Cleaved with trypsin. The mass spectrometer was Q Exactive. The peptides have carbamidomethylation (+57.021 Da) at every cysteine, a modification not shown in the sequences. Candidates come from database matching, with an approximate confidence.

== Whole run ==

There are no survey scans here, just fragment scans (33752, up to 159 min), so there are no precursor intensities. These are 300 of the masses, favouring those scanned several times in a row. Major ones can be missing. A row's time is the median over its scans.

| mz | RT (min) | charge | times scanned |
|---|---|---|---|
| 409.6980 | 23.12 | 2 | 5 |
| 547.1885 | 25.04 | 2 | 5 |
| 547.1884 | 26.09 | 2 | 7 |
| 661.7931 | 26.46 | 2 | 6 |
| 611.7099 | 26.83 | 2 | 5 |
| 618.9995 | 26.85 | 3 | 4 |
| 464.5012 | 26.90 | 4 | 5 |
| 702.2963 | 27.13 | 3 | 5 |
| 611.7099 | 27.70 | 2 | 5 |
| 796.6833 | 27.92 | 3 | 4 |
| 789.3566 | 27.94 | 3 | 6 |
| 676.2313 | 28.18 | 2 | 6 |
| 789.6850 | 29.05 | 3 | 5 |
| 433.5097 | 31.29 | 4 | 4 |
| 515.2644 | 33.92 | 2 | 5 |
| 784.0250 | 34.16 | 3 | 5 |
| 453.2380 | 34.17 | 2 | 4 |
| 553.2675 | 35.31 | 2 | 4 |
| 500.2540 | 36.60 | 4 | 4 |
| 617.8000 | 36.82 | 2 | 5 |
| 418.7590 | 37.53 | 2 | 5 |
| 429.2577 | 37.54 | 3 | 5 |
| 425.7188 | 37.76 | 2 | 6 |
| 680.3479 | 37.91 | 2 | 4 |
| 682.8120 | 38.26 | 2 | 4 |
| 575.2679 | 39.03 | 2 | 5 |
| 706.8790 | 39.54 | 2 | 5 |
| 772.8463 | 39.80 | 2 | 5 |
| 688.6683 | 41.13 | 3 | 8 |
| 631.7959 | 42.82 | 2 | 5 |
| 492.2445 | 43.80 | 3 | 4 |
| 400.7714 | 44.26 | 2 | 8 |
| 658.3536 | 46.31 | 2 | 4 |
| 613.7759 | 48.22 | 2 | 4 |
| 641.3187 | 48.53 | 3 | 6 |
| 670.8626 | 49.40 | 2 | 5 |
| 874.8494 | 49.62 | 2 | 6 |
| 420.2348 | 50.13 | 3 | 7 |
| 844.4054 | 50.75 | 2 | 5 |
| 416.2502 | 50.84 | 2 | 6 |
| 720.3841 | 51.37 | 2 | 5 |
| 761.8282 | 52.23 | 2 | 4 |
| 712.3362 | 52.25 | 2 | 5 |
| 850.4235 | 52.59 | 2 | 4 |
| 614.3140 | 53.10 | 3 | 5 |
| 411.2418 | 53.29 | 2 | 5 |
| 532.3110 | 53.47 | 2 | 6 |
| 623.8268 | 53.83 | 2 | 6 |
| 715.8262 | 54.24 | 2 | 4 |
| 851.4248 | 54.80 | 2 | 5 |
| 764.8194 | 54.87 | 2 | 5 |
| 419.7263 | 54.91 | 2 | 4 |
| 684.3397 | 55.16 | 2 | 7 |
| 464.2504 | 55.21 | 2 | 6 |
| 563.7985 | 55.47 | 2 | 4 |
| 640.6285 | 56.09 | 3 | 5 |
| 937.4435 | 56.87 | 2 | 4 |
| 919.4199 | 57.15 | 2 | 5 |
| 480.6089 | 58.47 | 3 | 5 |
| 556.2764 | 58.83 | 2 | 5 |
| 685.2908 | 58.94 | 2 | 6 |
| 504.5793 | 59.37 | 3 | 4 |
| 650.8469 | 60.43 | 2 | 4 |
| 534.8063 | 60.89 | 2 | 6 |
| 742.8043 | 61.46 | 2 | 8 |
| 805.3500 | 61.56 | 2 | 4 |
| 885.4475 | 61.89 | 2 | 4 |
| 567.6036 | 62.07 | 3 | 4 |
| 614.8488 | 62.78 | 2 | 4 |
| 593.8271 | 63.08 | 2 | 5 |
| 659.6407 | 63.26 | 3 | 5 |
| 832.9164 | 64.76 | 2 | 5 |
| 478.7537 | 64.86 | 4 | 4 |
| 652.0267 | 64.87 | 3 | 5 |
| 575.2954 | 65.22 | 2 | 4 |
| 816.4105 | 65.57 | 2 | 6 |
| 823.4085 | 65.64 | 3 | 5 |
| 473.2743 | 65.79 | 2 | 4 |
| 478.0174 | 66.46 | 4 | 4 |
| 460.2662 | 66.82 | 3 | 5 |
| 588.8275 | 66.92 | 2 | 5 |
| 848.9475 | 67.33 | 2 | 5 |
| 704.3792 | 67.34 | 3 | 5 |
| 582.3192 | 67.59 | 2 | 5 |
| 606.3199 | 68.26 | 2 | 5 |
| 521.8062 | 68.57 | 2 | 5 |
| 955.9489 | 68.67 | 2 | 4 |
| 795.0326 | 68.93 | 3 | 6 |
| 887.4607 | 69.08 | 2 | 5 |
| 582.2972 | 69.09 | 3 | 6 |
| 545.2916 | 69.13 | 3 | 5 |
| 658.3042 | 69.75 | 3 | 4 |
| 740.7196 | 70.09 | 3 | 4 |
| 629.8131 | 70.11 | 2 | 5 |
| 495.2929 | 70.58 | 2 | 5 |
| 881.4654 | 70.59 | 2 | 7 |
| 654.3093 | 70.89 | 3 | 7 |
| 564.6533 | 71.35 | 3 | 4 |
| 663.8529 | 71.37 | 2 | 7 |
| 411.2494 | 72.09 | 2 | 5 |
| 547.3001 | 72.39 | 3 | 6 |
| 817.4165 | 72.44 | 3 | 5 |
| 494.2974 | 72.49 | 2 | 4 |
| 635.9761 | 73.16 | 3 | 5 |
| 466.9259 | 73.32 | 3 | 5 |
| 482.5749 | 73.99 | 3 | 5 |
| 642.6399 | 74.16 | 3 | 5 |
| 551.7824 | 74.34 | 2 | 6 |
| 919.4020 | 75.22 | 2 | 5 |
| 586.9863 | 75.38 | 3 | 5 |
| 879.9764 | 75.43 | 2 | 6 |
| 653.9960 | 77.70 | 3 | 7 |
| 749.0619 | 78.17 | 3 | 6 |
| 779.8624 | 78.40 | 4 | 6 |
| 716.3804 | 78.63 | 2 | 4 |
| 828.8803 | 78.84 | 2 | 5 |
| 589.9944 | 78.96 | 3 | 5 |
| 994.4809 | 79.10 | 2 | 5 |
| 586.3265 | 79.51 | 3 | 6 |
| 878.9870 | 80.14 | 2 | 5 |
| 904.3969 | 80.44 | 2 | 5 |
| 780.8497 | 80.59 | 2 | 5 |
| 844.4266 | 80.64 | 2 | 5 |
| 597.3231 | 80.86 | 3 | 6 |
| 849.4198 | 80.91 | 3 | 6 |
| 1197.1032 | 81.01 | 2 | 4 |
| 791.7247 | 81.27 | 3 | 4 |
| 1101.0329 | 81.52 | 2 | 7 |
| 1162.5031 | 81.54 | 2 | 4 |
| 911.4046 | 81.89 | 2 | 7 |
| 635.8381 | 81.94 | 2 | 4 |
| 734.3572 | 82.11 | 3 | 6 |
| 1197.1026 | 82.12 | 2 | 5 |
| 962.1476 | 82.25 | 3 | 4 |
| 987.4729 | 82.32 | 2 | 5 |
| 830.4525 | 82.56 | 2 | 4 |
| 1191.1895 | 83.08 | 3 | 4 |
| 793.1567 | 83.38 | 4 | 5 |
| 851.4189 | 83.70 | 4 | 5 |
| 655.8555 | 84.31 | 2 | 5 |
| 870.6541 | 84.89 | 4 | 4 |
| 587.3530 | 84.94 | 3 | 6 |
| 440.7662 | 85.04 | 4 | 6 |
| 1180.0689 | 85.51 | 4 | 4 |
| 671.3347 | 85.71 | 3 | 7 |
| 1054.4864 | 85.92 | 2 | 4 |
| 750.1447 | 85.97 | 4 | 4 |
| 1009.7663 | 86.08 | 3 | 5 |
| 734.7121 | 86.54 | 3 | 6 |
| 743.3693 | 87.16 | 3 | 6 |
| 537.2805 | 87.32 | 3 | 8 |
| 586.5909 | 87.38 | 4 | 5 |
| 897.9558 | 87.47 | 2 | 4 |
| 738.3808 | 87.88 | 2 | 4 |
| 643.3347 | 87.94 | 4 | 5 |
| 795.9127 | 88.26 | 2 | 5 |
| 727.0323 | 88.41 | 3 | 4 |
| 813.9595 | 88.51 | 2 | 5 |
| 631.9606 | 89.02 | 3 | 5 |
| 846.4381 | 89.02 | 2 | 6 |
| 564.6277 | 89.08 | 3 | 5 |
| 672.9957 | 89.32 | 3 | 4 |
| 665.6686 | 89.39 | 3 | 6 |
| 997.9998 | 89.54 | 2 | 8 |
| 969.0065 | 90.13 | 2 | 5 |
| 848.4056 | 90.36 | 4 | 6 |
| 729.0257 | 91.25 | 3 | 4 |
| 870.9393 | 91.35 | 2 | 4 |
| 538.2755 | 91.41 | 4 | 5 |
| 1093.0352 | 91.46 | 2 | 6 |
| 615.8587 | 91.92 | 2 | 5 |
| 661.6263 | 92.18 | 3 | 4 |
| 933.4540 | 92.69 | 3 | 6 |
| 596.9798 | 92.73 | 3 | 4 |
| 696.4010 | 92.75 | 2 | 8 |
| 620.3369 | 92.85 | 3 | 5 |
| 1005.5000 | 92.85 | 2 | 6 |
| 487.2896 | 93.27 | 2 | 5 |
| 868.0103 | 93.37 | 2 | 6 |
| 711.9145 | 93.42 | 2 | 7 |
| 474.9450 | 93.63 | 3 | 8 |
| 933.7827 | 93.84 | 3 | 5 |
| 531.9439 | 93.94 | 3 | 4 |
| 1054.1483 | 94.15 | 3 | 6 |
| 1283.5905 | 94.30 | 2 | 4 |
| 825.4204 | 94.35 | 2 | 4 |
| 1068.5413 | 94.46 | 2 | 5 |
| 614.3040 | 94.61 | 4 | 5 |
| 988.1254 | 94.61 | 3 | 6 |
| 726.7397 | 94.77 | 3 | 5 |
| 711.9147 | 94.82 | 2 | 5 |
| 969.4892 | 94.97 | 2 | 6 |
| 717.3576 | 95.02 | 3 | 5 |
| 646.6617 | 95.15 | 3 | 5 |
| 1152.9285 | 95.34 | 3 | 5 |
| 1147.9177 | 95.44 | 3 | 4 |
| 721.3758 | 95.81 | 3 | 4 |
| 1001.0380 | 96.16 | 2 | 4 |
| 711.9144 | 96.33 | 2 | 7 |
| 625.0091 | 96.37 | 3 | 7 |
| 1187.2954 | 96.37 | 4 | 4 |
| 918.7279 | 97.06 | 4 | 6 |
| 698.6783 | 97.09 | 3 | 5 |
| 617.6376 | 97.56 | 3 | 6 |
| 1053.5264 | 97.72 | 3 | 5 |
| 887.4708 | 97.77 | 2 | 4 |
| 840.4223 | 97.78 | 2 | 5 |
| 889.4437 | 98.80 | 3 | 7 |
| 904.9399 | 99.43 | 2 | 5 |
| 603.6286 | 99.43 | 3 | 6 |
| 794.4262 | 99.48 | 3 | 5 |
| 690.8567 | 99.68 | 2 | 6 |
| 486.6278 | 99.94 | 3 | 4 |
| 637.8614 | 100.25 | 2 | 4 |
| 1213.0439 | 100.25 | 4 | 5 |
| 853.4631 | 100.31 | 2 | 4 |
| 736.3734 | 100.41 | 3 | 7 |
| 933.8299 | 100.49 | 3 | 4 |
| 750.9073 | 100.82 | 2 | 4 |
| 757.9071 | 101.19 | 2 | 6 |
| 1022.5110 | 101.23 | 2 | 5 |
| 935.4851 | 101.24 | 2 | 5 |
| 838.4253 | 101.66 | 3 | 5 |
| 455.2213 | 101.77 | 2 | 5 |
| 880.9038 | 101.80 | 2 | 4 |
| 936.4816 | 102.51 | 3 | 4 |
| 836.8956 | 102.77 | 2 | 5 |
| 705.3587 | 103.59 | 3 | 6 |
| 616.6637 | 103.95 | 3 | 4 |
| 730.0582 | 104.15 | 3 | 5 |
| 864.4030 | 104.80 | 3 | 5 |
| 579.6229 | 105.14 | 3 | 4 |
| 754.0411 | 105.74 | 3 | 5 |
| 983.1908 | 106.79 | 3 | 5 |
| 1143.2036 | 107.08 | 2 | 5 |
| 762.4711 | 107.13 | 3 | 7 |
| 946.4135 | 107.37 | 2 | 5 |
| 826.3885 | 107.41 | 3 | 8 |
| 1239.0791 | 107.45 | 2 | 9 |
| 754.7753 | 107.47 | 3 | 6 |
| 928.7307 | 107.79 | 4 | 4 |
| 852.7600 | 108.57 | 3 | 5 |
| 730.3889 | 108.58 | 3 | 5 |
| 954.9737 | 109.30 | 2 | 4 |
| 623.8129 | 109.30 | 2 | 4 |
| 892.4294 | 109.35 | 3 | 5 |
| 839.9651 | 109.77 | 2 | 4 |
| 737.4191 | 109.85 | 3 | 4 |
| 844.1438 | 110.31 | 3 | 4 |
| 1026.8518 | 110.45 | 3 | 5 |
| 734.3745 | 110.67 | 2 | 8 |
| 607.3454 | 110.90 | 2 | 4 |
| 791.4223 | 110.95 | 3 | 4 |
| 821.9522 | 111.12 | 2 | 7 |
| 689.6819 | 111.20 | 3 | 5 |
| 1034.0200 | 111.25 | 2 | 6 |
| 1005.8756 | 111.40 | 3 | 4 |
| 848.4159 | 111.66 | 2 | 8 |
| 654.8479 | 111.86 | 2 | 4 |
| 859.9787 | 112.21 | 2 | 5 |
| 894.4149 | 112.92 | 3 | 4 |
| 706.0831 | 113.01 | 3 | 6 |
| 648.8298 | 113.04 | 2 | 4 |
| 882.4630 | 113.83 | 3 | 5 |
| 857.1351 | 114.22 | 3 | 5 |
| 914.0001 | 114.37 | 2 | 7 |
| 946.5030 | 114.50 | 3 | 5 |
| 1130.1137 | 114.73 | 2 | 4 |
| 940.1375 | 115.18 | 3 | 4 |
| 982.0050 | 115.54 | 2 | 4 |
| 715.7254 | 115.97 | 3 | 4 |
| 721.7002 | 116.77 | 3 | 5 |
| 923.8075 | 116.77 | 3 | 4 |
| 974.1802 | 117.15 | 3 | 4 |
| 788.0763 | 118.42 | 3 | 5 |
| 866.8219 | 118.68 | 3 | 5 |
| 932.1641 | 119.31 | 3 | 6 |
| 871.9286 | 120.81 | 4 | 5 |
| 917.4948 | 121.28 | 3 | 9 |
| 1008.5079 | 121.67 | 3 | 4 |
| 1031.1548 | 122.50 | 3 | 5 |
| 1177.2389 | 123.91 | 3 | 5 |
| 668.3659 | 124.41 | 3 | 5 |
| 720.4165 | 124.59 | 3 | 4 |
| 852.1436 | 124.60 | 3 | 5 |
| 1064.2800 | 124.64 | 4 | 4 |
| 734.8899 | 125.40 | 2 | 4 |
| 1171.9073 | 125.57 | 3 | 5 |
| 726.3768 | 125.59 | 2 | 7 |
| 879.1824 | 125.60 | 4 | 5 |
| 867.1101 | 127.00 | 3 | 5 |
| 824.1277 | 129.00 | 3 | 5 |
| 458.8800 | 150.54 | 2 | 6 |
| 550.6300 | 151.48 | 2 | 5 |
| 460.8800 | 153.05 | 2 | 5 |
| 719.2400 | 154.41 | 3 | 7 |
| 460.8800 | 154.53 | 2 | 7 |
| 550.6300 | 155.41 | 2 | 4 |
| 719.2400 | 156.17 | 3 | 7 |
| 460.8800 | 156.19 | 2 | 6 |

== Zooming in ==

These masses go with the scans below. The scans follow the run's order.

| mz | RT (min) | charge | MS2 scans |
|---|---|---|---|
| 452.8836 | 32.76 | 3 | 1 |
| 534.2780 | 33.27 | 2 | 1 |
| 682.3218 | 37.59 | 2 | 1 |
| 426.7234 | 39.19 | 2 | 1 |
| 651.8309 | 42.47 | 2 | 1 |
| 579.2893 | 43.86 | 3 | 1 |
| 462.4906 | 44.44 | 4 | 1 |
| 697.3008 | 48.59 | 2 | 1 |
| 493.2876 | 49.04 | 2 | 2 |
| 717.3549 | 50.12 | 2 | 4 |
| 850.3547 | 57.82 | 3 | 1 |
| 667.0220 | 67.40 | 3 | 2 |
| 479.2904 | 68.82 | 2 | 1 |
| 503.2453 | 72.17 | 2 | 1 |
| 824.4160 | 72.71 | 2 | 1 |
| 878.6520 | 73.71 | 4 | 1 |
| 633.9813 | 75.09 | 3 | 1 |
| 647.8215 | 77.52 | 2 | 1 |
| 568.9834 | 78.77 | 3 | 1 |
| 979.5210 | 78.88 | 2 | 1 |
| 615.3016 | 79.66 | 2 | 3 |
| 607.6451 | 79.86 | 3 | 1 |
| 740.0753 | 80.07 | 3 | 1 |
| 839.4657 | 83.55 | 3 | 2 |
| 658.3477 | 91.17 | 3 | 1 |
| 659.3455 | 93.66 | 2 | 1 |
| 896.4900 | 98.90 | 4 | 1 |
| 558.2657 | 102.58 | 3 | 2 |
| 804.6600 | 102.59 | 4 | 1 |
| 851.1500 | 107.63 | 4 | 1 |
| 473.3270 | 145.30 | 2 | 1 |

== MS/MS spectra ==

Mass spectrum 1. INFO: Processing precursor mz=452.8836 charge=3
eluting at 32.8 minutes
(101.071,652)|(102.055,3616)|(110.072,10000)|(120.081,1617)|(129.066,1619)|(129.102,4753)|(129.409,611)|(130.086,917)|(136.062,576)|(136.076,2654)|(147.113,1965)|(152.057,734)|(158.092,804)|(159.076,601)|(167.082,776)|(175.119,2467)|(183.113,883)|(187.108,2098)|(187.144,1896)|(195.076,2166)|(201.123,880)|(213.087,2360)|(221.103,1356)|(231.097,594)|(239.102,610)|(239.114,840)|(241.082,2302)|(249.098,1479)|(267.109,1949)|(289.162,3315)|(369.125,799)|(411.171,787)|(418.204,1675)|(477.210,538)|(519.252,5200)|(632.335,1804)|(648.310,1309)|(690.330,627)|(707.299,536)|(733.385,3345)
First choice: unidentified

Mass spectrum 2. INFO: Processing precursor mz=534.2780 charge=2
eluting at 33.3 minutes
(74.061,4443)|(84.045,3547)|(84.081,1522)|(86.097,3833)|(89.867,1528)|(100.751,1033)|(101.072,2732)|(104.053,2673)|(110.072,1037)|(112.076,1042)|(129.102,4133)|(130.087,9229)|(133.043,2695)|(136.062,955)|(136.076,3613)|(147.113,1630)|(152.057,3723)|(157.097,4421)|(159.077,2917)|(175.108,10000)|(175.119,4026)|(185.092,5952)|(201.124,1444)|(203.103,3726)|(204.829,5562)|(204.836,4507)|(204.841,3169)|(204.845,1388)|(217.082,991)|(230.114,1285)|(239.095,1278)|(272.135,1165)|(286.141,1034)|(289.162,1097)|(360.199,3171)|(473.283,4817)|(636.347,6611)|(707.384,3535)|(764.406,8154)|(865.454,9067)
First choice: TTTGAYIANR
Probability: 99%
Other candidates: n/a
Annotated peaks: 74.061: a1, 86.097: imm. L/I, 136.076: imm. Y, 159.077: internal-TG, 175.108: a2, 175.119: y1, 185.092: b2-18, 203.103: b2, 230.114: internal-TGA, 272.135: y2-17, 286.141: b3-18, 289.162: y2, 360.199: y3, 473.283: y4, 636.347: y5, 707.384: y6, 764.406: y7, 865.454: y8

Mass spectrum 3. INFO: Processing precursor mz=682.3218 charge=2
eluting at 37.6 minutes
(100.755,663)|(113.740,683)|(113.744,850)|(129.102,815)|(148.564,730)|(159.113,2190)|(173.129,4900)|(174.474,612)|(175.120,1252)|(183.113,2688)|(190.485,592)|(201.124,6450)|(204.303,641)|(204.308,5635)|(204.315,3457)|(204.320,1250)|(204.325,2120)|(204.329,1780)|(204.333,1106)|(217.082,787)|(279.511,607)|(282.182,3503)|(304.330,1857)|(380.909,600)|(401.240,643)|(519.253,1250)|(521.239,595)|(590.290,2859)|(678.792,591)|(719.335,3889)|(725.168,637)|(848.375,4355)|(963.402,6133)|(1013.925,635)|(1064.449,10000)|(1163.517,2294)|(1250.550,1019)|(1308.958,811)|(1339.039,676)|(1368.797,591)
First choice: ISVTDEEASQER
Probability: 99%
Other candidates: n/a
Annotated peaks: 173.129: a2, 175.120: y1, 183.113: b2-18, 201.124: b2, 217.082: internal-TD, 282.182: b3-18, 401.240: b4, 519.253: y4, 590.290: y5, 719.335: y6, 848.375: y7, 963.402: y8, 1064.449: y9, 1163.517: y10, 1250.550: y11

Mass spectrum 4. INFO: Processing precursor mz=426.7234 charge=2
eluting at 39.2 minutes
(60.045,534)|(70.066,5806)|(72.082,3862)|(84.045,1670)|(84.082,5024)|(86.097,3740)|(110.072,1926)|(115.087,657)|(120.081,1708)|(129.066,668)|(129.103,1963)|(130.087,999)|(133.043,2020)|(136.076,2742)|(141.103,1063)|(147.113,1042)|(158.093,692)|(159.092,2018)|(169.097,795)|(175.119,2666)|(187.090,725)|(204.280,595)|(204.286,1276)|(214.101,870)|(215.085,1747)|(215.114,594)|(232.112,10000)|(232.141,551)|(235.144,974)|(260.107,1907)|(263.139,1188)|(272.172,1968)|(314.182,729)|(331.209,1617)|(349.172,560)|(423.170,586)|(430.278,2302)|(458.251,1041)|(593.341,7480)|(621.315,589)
First choice: CVYVVGR
Probability: 99%
Other candidates: n/a
Annotated peaks: 72.082: imm. V, 133.043: a1, 136.076: imm. Y, 158.093: y1-17, 175.119: y1, 215.114: y2-17, 232.112: a2, 232.141: y2, 235.144: internal-VY-28, 260.107: b2, 263.139: internal-VY, 314.182: y3-17, 331.209: y3, 423.170: b3, 430.278: y4, 593.341: y5

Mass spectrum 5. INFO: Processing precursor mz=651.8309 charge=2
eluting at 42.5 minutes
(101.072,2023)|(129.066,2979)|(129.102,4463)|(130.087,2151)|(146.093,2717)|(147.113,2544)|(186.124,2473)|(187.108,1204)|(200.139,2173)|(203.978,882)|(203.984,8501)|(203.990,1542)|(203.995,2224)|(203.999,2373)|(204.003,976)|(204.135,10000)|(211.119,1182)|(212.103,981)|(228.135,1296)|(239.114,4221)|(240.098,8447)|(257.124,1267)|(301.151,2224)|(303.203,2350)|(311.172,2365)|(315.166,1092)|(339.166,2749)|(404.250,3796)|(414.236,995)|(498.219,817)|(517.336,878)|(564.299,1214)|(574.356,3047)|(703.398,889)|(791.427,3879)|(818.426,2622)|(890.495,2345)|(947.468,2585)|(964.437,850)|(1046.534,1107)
First choice: QQVEDEGLTVGK
Probability: 99%
Other candidates: n/a
Annotated peaks: 101.072: a1, 129.102: y1-18, 130.087: y1-17, 147.113: y1, 186.124: y2-18, 187.108: y2-17, 200.139: internal-QV-28, 204.135: y2, 228.135: internal-QV, 239.114: b2-18, 240.098: b2-17, 257.124: b2, 303.203: y3, 339.166: b3-17, 404.250: y4, 517.336: y5, 574.356: y6, 703.398: y7, 818.426: y8, 947.468: y9, 1046.534: y10

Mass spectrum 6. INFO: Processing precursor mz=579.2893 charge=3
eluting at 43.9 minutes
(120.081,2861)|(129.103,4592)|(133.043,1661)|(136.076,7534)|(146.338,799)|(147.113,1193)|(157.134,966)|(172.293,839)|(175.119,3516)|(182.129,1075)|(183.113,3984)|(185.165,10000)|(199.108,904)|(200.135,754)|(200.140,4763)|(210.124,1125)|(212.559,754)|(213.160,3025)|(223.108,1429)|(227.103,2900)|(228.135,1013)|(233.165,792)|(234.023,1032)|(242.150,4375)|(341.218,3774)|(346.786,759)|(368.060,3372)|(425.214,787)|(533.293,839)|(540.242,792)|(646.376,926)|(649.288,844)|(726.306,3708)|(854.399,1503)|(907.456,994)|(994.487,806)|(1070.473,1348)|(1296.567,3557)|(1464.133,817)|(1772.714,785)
First choice: VLQVPESEKGEDYSR
Probability: 99%
Other candidates: n/a
Annotated peaks: 136.076: imm. Y, 175.119: y1, 185.165: a2, 199.108: internal-PE-28, 200.140: internal-QV-28, 213.160: b2, 227.103: internal-PE, 228.135: internal-QV, 242.150: internal-LQ, 341.218: b3, 425.214: y3, 540.242: y4, 726.306: y6, 854.399: y7, 1070.473: y9, 1296.567: y11

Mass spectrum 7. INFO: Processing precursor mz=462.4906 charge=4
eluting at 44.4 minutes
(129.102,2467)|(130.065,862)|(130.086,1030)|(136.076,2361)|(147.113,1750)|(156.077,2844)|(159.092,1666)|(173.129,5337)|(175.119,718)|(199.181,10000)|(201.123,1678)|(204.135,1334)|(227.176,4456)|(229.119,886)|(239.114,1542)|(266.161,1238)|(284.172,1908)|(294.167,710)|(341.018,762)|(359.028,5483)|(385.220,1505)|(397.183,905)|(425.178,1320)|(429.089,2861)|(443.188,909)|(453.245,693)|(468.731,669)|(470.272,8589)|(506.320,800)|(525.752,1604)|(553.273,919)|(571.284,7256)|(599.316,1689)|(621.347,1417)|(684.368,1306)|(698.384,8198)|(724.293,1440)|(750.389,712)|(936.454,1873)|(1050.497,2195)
First choice: HRLVDEEGNLIGETHK
Probability: 99%
Other candidates: n/a
Annotated peaks: 129.102: y1-18, 130.086: y1-17, 147.113: y1, 266.161: y2-18, 284.172: y2, 294.167: b2, 385.220: y3, 425.178: internal-GETH, 468.731: b8(2+), 506.320: b4, 525.752: b9(2+), 553.273: y5-18, 571.284: y5, 621.347: b5, 684.368: y6, 750.389: b6, 936.454: b8, 1050.497: b9

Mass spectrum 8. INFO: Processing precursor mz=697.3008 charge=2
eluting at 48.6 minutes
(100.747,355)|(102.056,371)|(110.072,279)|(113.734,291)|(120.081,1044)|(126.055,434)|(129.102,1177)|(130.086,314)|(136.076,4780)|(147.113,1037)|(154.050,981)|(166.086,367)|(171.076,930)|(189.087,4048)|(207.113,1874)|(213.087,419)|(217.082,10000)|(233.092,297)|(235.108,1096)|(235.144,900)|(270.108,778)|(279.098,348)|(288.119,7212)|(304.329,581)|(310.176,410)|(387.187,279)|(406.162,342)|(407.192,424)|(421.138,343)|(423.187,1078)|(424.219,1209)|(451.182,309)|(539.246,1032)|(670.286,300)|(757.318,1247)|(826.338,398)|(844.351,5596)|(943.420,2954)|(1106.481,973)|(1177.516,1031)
First choice: SEAYVSSMDNYK
Probability: 99%
Other candidates: n/a
Annotated peaks: 102.056: imm. E, 129.102: y1-18, 130.086: y1-17, 136.076: imm. Y, 147.113: y1, 189.087: a2, 207.113: internal-AY-28, 217.082: b2, 235.108: internal-AY, 270.108: b3-18, 288.119: b3, 310.176: y2, 407.192: y3-17, 421.138: internal-SSMD, 423.187: a4, 424.219: y3, 451.182: b4, 539.246: y4, 670.286: y5, 757.318: y6, 826.338: y7-18, 844.351: y7, 943.420: y8, 1106.481: y9, 1177.516: y10

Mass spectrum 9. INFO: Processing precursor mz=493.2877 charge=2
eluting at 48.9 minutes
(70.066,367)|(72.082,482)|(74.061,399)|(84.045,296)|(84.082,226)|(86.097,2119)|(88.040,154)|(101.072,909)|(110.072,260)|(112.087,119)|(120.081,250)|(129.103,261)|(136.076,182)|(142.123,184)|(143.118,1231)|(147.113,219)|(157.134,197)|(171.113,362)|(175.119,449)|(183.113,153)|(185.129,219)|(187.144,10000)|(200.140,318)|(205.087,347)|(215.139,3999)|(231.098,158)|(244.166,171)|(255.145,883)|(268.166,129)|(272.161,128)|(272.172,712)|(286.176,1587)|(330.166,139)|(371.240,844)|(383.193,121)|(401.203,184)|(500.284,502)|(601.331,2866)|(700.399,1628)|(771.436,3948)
First choice: TLAVTEVPR
Probability: 99%
Other candidates: n/a
Annotated peaks: 70.066: imm. P, 72.082: imm. V, 74.061: a1, 84.045: imm. E-18, 86.097: imm. L/I, 112.087: imm. R-17, 143.118: internal-AV-28, 157.134: internal-LA-28, 171.113: internal-AV, 175.119: y1, 185.129: internal-LA, 187.144: a2, 215.139: b2, 231.098: internal-TE, 255.145: y2-17, 268.166: b3-18, 272.161: internal-AVT, 272.172: y2, 286.176: b3, 330.166: internal-VTE, 371.240: y3, 401.203: internal-AVTE, 500.284: y4, 601.331: y5, 700.399: y6, 771.436: y7

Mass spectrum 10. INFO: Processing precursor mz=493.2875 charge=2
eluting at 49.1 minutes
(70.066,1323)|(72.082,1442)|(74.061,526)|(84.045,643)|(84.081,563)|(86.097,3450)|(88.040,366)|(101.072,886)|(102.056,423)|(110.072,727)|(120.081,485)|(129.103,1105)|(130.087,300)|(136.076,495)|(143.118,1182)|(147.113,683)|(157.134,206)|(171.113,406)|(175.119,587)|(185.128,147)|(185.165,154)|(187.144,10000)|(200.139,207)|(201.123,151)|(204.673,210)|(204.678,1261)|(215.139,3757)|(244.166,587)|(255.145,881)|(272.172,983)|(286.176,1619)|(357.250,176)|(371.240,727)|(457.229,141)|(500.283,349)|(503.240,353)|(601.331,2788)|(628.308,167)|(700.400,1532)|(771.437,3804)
Same precursor as scan 9 and at about the same time. The peaks in common include scan 9's b3, y1, y2, y3, y4, y5, y6 and y7.
First choice: TLAVTEVPR
Probability: 99%
Other candidates: n/a
Annotated peaks: 70.066: imm. P, 72.082: imm. V, 74.061: a1, 84.045: imm. E-18, 86.097: imm. L/I, 102.056: imm. E, 143.118: internal-AV-28, 157.134: internal-LA-28, 171.113: internal-AV, 175.119: y1, 185.128: internal-LA, 187.144: a2, 201.123: internal-VT, 215.139: b2, 255.145: y2-17, 272.172: y2, 286.176: b3, 371.240: y3, 500.283: y4, 601.331: y5, 700.400: y6, 771.437: y7

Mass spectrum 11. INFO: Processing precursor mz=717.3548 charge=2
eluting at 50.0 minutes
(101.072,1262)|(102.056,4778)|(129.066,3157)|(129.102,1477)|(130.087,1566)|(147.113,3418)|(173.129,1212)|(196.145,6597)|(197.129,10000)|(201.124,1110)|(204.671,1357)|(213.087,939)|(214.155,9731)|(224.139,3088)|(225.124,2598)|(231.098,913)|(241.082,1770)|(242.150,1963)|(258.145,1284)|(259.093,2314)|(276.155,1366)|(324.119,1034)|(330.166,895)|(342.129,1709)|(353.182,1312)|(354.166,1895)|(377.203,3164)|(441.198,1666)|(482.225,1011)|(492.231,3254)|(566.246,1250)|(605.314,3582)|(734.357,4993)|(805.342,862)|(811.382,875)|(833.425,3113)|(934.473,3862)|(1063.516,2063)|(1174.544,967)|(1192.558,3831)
First choice: QIEETVEIDTEK
Probability: 99%
Other candidates: n/a
Annotated peaks: 101.072: a1, 102.056: imm. E, 129.102: y1-18, 130.087: y1-17, 147.113: y1, 173.129: internal-TV-28, 201.124: internal-TV, 213.087: internal-ET-18, 214.155: a2, 224.139: b2-18, 225.124: b2-17, 231.098: internal-ET, 241.082: internal-EE-18, 242.150: b2, 258.145: y2-18, 259.093: internal-EE, 276.155: y2, 330.166: internal-ETV, 353.182: b3-18, 354.166: b3-17, 377.203: y3, 482.225: b4-18, 492.231: y4, 605.314: y5, 734.357: y6, 811.382: b7-18, 833.425: y7, 934.473: y8, 1063.516: y9, 1174.544: y10-18, 1192.558: y10

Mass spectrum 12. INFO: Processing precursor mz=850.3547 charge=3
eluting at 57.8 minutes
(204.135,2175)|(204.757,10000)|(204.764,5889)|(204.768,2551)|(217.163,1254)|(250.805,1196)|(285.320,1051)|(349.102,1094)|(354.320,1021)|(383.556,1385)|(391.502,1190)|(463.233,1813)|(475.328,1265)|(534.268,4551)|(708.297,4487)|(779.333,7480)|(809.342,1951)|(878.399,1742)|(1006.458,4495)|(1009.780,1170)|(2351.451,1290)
First choice: RDGSYEAVQCDTATADCWCVGK
Probability: 90%
Other candidates: n/a
Annotated peaks: 204.135: y2, 463.233: y4, 708.297: b6, 779.333: b7, 809.342: y6, 878.399: b8, 1006.458: b9

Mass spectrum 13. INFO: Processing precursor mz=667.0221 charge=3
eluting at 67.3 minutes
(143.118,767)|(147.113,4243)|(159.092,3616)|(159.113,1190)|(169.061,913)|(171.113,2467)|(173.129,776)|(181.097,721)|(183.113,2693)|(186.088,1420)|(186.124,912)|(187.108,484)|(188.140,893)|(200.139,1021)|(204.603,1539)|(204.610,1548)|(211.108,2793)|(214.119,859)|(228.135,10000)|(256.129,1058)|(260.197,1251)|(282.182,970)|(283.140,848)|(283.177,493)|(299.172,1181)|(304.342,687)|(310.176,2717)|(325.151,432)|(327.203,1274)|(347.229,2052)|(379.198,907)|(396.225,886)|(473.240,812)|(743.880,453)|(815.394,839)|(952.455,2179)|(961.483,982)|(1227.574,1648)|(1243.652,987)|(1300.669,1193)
First choice: no reliable match

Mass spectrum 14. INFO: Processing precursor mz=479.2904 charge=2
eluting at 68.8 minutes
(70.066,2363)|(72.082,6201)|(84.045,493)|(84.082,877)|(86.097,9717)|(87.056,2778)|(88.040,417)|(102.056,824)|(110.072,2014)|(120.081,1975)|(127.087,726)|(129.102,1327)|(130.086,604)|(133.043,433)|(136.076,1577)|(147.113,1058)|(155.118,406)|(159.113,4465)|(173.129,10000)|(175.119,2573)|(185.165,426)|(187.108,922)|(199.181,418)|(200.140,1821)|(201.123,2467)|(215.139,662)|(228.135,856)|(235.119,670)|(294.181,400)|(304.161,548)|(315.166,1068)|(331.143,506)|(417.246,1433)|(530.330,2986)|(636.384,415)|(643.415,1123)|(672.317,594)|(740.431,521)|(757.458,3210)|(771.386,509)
First choice: unknown

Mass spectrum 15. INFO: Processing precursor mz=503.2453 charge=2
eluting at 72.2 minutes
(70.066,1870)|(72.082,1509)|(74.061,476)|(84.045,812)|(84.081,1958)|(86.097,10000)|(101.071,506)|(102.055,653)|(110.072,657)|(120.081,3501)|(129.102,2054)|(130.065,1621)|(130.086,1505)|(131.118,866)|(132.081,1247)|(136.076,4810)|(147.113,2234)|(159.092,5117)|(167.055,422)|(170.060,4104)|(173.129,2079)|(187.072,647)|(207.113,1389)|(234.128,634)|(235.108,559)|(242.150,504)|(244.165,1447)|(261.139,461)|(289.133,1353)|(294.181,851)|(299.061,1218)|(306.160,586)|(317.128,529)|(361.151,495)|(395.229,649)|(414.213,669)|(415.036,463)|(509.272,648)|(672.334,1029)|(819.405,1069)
First choice: WFYNTFK
Probability: 99%
Other candidates: n/a
Annotated peaks: 74.061: imm. T, 84.081: imm. K-17, 120.081: imm. F, 129.102: y1-18, 130.086: y1-17, 136.076: imm. Y, 147.113: y1, 159.092: imm. W, 294.181: y2, 306.160: a2, 395.229: y3, 509.272: y4, 672.334: y5, 819.405: y6

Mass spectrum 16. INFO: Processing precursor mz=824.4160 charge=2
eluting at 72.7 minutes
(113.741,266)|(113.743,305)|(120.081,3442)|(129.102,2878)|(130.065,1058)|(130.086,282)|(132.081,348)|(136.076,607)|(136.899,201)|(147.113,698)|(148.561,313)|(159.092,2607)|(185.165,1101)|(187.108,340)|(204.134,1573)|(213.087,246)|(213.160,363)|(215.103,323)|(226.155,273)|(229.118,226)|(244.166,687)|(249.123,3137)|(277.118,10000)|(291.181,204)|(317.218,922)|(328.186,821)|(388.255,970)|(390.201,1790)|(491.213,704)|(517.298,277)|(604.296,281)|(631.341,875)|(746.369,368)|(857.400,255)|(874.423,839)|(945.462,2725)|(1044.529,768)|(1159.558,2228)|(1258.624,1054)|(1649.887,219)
First choice: FEIVDVAQDNEALGK
Probability: 99%
Other candidates: n/a
Annotated peaks: 120.081: imm. F, 129.102: y1-18, 130.086: y1-17, 147.113: y1, 185.165: internal-IV-28, 187.108: y2-17, 204.134: y2, 213.160: internal-IV, 215.103: internal-VD, 249.123: a2, 277.118: b2, 317.218: y3, 328.186: internal-IVD, 388.255: y4, 390.201: b3, 517.298: y5, 604.296: b5, 631.341: y6, 746.369: y7, 857.400: y8-17, 874.423: y8, 945.462: y9, 1044.529: y10, 1159.558: y11, 1258.624: y12

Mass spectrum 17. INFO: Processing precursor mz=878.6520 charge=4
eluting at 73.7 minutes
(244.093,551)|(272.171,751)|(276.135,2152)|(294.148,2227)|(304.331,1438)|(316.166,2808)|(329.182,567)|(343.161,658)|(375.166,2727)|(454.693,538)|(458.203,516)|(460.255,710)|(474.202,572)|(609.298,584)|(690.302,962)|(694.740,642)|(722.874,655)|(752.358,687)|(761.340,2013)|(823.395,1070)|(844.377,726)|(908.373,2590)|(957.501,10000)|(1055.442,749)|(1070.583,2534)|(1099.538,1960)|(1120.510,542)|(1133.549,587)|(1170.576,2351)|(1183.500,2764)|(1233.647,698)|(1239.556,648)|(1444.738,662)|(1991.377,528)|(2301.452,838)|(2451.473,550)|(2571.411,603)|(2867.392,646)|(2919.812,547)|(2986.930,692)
First choice: FRCPEAM(ox)FQPSFLGMEASGIHETTYNSIM(ox)K
Probability: 60%
Other candidates: other 40%
Annotated peaks: 276.135: y2-18, 294.148: y2, 329.182: internal-ASGI, 454.693: b7(2+), 690.302: b5, 761.340: b6, 844.377: b7-64, 908.373: b7, 1055.442: b8, 1183.500: b9, 1239.556: y10
Likely co-fragmented peptide: LAEPNYLPTEQDVLR/2 at m/z 879.46, with 957.501: y8, 1070.583: y9, 1233.647: y10, 1444.738: y12

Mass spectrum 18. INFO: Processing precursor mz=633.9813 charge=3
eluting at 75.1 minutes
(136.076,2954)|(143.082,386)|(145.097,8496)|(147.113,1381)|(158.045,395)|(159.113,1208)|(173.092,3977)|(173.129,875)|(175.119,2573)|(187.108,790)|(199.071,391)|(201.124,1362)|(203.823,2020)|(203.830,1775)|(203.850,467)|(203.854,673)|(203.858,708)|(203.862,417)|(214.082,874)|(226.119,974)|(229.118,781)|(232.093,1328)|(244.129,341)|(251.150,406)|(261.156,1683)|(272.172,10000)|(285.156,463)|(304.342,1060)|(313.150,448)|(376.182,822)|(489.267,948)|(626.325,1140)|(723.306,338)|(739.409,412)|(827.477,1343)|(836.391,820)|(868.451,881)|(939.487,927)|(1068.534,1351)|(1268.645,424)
First choice: no reliable match

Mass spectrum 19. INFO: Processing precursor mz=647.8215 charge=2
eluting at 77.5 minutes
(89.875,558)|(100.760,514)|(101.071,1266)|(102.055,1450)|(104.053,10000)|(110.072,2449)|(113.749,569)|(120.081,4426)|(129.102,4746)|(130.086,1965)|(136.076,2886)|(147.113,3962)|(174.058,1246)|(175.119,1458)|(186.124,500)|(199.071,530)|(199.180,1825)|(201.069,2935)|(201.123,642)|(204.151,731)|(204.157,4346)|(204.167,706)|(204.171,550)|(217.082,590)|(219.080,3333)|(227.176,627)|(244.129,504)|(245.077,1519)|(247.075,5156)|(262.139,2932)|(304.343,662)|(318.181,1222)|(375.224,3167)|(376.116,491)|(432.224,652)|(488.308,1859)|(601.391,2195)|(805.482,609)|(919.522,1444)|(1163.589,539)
First choice: MDENGFLILDK
Probability: 99%
Other candidates: n/a
Annotated peaks: 102.055: imm. E, 104.053: imm. M, 120.081: imm. F, 129.102: y1-18, 130.086: y1-17, 147.113: y1, 199.180: internal-LI-28, 217.082: internal-DE-28, 219.080: a2, 227.176: internal-LI, 244.129: y2-18, 245.077: internal-DE, 247.075: b2, 262.139: y2, 318.181: internal-GFL, 375.224: y3, 376.116: b3, 432.224: internal-NGFL, 488.308: y4, 601.391: y5, 805.482: y7, 919.522: y8, 1163.589: y10

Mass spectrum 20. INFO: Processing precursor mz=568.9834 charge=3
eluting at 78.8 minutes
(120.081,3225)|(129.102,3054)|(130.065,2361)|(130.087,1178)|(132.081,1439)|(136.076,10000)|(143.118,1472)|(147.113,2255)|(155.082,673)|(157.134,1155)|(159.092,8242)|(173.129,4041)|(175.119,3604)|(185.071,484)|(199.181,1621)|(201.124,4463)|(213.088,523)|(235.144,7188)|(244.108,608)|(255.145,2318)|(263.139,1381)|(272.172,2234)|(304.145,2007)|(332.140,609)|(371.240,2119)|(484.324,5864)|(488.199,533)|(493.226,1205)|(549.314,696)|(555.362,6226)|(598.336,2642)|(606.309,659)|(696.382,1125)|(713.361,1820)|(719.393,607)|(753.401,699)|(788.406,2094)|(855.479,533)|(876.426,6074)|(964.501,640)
First choice: ILNHAFGPGGWALVPR
Probability: 99%
Other candidates: n/a
Annotated peaks: 120.081: imm. F, 159.092: imm. W, 175.119: y1, 199.181: a2, 255.145: y2-17, 272.172: y2, 371.240: y3, 484.324: y4, 549.314: b5, 555.362: y5, 696.382: b6, 753.401: b7, 855.479: y8, 964.501: b10

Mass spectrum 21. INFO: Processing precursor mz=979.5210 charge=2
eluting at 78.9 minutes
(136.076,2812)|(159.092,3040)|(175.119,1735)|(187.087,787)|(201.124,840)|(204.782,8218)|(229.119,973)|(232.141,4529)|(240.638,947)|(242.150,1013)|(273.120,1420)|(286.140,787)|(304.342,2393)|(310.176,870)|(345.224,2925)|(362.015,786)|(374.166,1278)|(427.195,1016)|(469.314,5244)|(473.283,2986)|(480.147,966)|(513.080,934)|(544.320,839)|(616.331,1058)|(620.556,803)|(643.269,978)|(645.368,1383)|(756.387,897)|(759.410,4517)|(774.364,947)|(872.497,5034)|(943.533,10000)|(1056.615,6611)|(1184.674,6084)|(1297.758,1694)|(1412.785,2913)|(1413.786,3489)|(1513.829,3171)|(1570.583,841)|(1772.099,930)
First choice: ATSGQTDLQLALNTAQLGR
Probability: 99%
Other candidates: n/a
Annotated peaks: 175.119: y1, 201.124: internal-DL-28, 229.119: internal-DL, 232.141: y2, 242.150: internal-LQ, 273.120: internal-SGQ, 345.224: y3, 374.166: internal-TSGQ, 427.195: b5-18, 473.283: y4, 544.320: y5, 643.269: b7-18, 645.368: y6, 759.410: y7, 774.364: b8, 872.497: y8, 943.533: y9, 1056.615: y10, 1184.674: y11, 1297.758: y12, 1412.785: y13, 1413.786: y13 isotope, 1513.829: y14

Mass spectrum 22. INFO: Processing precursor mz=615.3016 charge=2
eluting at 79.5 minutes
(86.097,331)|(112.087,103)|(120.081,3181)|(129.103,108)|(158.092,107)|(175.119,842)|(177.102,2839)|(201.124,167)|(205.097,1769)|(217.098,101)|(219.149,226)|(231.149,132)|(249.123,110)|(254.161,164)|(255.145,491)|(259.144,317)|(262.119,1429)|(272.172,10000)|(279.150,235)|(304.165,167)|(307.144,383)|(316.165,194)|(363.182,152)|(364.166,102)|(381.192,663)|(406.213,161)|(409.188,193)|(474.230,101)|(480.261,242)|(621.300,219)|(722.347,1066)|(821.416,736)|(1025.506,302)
First choice: no confident match

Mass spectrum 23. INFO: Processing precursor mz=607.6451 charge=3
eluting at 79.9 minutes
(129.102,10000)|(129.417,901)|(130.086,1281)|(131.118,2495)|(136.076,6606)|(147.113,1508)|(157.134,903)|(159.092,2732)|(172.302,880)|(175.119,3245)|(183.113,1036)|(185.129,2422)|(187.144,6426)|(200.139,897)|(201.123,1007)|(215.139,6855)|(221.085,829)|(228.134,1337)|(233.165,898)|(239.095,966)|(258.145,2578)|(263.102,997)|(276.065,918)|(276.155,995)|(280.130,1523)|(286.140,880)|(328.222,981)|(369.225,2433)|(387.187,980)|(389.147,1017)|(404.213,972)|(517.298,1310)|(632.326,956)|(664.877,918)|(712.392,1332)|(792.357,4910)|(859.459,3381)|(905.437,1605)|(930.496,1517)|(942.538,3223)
First choice: LAANNTAFLLCDIQEK
Probability: 99%
Other candidates: n/a
Annotated peaks: 129.102: y1-18, 130.086: y1-17, 147.113: y1, 157.134: a2, 185.129: b2, 258.145: y2-18, 276.155: y2, 387.187: y3-17, 389.147: internal-LCD, 404.213: y3, 517.298: y4, 632.326: y5, 792.357: y6, 905.437: y7

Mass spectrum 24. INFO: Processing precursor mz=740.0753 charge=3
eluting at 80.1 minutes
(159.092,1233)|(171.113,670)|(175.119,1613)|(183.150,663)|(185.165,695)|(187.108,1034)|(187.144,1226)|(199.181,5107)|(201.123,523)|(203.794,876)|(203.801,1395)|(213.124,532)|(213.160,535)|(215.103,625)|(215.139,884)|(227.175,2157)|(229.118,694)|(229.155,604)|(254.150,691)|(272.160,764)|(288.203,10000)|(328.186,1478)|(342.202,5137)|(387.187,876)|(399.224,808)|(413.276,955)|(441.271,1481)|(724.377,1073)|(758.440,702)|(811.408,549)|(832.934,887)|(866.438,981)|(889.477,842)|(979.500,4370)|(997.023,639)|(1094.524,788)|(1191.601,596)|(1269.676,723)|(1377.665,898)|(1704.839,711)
First choice: no peptide assigned

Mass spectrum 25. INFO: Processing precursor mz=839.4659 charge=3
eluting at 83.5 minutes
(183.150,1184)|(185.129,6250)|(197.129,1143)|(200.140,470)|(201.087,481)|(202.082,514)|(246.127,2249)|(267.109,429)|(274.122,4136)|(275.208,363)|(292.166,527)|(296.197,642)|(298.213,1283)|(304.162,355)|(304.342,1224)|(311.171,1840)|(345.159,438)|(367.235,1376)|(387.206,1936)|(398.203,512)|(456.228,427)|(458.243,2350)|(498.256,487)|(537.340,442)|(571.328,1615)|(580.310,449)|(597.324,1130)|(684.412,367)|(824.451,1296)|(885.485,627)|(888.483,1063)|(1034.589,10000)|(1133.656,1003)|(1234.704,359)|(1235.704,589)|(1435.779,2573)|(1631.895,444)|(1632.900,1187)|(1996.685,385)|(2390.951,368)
First choice: AIICIISNPVNSTVPIASEVYKK
Probability: 99%
Other candidates: n/a
Annotated peaks: 185.129: b2, 197.129: internal-PV, 202.082: internal-SN, 246.127: internal-IC-28, 274.122: internal-IC, 275.208: y2, 292.166: internal-YK, 298.213: b3, 311.171: internal-NPV, 387.206: internal-IIC, 398.203: internal-SNPV, 458.243: b4, 498.256: internal-PIASE, 537.340: y4, 571.328: b5, 597.324: internal-PIASEV, 684.412: b6, 824.451: y7, 885.485: b8, 1034.589: y9, 1133.656: y10, 1234.704: y11, 1435.779: y13, 1631.895: y15

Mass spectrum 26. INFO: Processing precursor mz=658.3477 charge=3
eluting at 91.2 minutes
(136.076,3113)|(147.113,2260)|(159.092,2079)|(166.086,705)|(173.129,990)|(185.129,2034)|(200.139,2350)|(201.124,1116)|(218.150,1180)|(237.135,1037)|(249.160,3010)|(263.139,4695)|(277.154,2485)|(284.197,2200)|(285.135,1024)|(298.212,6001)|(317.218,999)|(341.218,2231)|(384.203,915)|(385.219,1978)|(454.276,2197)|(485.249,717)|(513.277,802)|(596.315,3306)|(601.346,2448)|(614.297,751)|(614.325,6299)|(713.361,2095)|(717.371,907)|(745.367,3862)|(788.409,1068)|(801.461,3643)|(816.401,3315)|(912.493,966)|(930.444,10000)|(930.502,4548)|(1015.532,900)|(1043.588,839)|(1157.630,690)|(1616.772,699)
First choice: RLDQTMANIESLFHVAK
Probability: 99%
Other candidates: n/a
Annotated peaks: 147.113: y1, 200.139: y2-18, 201.124: y2-17, 218.150: y2, 237.135: internal-HV, 285.135: internal-FH, 317.218: y3, 384.203: internal-FHV, 385.219: b3, 454.276: y4, 485.249: internal-SLFH, 513.277: b4, 596.315: b5-18, 601.346: y5, 614.325: b5, 717.371: a6, 745.367: b6, 788.409: a7, 801.461: y7, 816.401: b7, 912.493: y8-18, 930.444: b8, 930.502: y8, 1043.588: y9, 1157.630: y10

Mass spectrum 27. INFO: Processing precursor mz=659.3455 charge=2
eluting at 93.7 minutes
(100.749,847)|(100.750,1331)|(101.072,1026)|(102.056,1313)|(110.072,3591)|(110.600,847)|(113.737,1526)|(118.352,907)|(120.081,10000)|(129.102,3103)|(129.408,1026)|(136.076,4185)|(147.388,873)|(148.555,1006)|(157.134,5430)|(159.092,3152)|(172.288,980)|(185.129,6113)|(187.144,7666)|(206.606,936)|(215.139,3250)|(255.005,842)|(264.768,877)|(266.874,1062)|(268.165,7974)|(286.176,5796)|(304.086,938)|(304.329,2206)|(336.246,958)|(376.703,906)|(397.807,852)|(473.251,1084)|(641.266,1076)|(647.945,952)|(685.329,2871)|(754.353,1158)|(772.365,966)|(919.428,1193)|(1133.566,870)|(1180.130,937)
First choice: unassigned

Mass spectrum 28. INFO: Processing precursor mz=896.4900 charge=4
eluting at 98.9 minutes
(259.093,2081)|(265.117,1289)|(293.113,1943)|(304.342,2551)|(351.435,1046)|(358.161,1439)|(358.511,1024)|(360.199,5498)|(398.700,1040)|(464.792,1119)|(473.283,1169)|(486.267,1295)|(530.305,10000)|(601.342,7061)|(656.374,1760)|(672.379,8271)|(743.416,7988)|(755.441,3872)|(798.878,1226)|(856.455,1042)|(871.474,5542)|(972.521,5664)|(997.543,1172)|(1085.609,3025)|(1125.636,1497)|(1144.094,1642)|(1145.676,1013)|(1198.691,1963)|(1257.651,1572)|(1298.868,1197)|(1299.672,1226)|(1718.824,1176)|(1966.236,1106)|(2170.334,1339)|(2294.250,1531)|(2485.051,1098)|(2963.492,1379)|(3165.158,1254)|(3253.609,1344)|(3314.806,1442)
First choice: SRLEAVVQNKPQLSETFVEEVILTQAAAGIANR with an M+1 precursor
Probability: 90%
Other candidates: n/a
Annotated peaks: 259.093: internal-EE, 358.161: internal-VEE, 360.199: y3, 473.283: y4, 486.267: b4, 530.305: y5, 601.342: y6, 656.374: b6, 672.379: y7, 743.416: y8, 755.441: b7, 871.474: y9, 972.521: y10, 997.543: b9, 1085.609: y11, 1125.636: b10, 1198.691: y12

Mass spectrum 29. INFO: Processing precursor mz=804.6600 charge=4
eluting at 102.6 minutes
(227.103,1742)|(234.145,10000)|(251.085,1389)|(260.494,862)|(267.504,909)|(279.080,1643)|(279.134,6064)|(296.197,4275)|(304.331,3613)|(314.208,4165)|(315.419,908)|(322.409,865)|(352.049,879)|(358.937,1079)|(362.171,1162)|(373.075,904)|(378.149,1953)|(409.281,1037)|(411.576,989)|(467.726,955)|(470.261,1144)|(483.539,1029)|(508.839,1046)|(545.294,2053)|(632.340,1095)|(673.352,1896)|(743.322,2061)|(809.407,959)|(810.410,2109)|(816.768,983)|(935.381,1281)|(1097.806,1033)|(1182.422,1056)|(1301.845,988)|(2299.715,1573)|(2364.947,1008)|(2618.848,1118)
First choice: LVTLLQTLGDRFSDQEIDDMLHGAPVDSK with an M+2 precursor
Probability: 60%
Other candidates: other 40%
Annotated peaks: 234.145: y2, 296.197: b3-18, 314.208: b3, 409.281: b4-18, 545.294: y5, 673.352: y7, 810.410: y8

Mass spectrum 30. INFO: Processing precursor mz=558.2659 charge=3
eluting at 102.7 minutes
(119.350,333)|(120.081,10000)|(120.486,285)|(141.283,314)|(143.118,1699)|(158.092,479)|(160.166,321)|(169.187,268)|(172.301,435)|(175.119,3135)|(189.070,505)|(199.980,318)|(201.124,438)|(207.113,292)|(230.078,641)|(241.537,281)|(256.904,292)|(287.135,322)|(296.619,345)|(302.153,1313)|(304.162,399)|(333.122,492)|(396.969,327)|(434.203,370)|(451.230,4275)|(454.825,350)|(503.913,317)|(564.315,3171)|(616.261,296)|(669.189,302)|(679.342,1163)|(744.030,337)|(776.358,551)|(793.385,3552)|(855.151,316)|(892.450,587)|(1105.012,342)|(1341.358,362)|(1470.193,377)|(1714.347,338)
First choice: MGIMNSFVNDIFER
Probability: 99%
Other candidates: n/a
Annotated peaks: 120.081: imm. F, 158.092: y1-17, 175.119: y1, 189.070: b2, 230.078: internal-ND, 287.135: y2-17, 302.153: b3, 304.162: y2, 333.122: internal-MNS, 434.203: y3-17, 451.230: y3, 564.315: y4, 616.261: b6-18, 679.342: y5, 776.358: y6-17, 793.385: y6, 892.450: y7

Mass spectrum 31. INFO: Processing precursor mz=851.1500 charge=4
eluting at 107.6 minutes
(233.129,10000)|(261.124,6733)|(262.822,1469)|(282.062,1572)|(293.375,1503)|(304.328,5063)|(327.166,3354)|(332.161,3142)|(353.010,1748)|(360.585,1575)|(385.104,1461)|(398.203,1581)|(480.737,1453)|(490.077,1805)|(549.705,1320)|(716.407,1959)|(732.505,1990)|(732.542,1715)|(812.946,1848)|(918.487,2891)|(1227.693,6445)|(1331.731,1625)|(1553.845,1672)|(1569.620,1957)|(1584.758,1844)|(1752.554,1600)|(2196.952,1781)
First choice: YSHFDIAGSCDDFPYAPTGAPLVAMATHFLK with an M+2 precursor
Probability: 60%
Other candidates: other 40%
Annotated peaks: 327.166: internal-APTG, 332.161: internal-PYA, 716.407: y6, 812.946: y16(2+), 918.487: y8, 1227.693: y11, 1553.845: y15

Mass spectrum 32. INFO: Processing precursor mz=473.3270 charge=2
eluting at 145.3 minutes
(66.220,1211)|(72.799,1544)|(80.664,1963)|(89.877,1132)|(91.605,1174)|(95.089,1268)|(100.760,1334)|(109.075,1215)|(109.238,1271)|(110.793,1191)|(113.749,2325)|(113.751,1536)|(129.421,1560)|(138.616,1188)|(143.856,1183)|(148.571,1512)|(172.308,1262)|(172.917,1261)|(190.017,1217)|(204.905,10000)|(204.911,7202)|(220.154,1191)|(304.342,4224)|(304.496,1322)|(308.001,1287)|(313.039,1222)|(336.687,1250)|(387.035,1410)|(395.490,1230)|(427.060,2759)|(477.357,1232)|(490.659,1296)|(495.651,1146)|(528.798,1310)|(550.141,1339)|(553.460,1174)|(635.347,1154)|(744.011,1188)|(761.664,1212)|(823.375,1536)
First choice: none found

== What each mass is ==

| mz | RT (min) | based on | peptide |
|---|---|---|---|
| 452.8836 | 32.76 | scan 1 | unassigned |
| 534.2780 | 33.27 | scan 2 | TTTGAYIANR |
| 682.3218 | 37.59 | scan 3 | ISVTDEEASQER |
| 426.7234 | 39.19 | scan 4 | CVYVVGR |
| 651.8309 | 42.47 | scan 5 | QQVEDEGLTVGK |
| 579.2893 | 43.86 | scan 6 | VLQVPESEKGEDYSR |
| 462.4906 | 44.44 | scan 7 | HRLVDEEGNLIGETHK |
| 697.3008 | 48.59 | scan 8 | SEAYVSSMDNYK |
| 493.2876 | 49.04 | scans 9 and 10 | TLAVTEVPR |
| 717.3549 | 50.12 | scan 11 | QIEETVEIDTEK |
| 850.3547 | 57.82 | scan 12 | RDGSYEAVQCDTATADCWCVGK |
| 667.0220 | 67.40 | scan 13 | unassigned |
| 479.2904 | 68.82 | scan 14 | unassigned |
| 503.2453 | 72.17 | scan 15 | WFYNTFK |
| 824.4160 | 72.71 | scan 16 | FEIVDVAQDNEALGK |
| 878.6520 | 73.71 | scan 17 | FRCPEAM(ox)FQPSFLGMEASGIHETTYNSIM(ox)K (uncertain) |
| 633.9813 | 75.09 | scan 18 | unassigned |
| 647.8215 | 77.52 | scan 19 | MDENGFLILDK |
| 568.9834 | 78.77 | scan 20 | ILNHAFGPGGWALVPR |
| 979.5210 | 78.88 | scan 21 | ATSGQTDLQLALNTAQLGR |
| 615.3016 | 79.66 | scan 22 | unassigned |
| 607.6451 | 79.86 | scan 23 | LAANNTAFLLCDIQEK |
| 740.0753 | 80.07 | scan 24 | unassigned |
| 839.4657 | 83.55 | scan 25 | AIICIISNPVNSTVPIASEVYKK |
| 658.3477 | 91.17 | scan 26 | RLDQTMANIESLFHVAK |
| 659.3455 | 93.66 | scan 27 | unassigned |
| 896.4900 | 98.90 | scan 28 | SRLEAVVQNKPQLSETFVEEVILTQAAAGIANR with an M+1 precursor |
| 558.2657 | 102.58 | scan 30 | MGIMNSFVNDIFER |
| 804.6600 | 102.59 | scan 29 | LVTLLQTLGDRFSDQEIDDMLHGAPVDSK with an M+2 precursor (uncertain) |
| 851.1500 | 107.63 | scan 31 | YSHFDIAGSCDDFPYAPTGAPLVAMATHFLK with an M+2 precursor (uncertain) |
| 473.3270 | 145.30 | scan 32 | unassigned |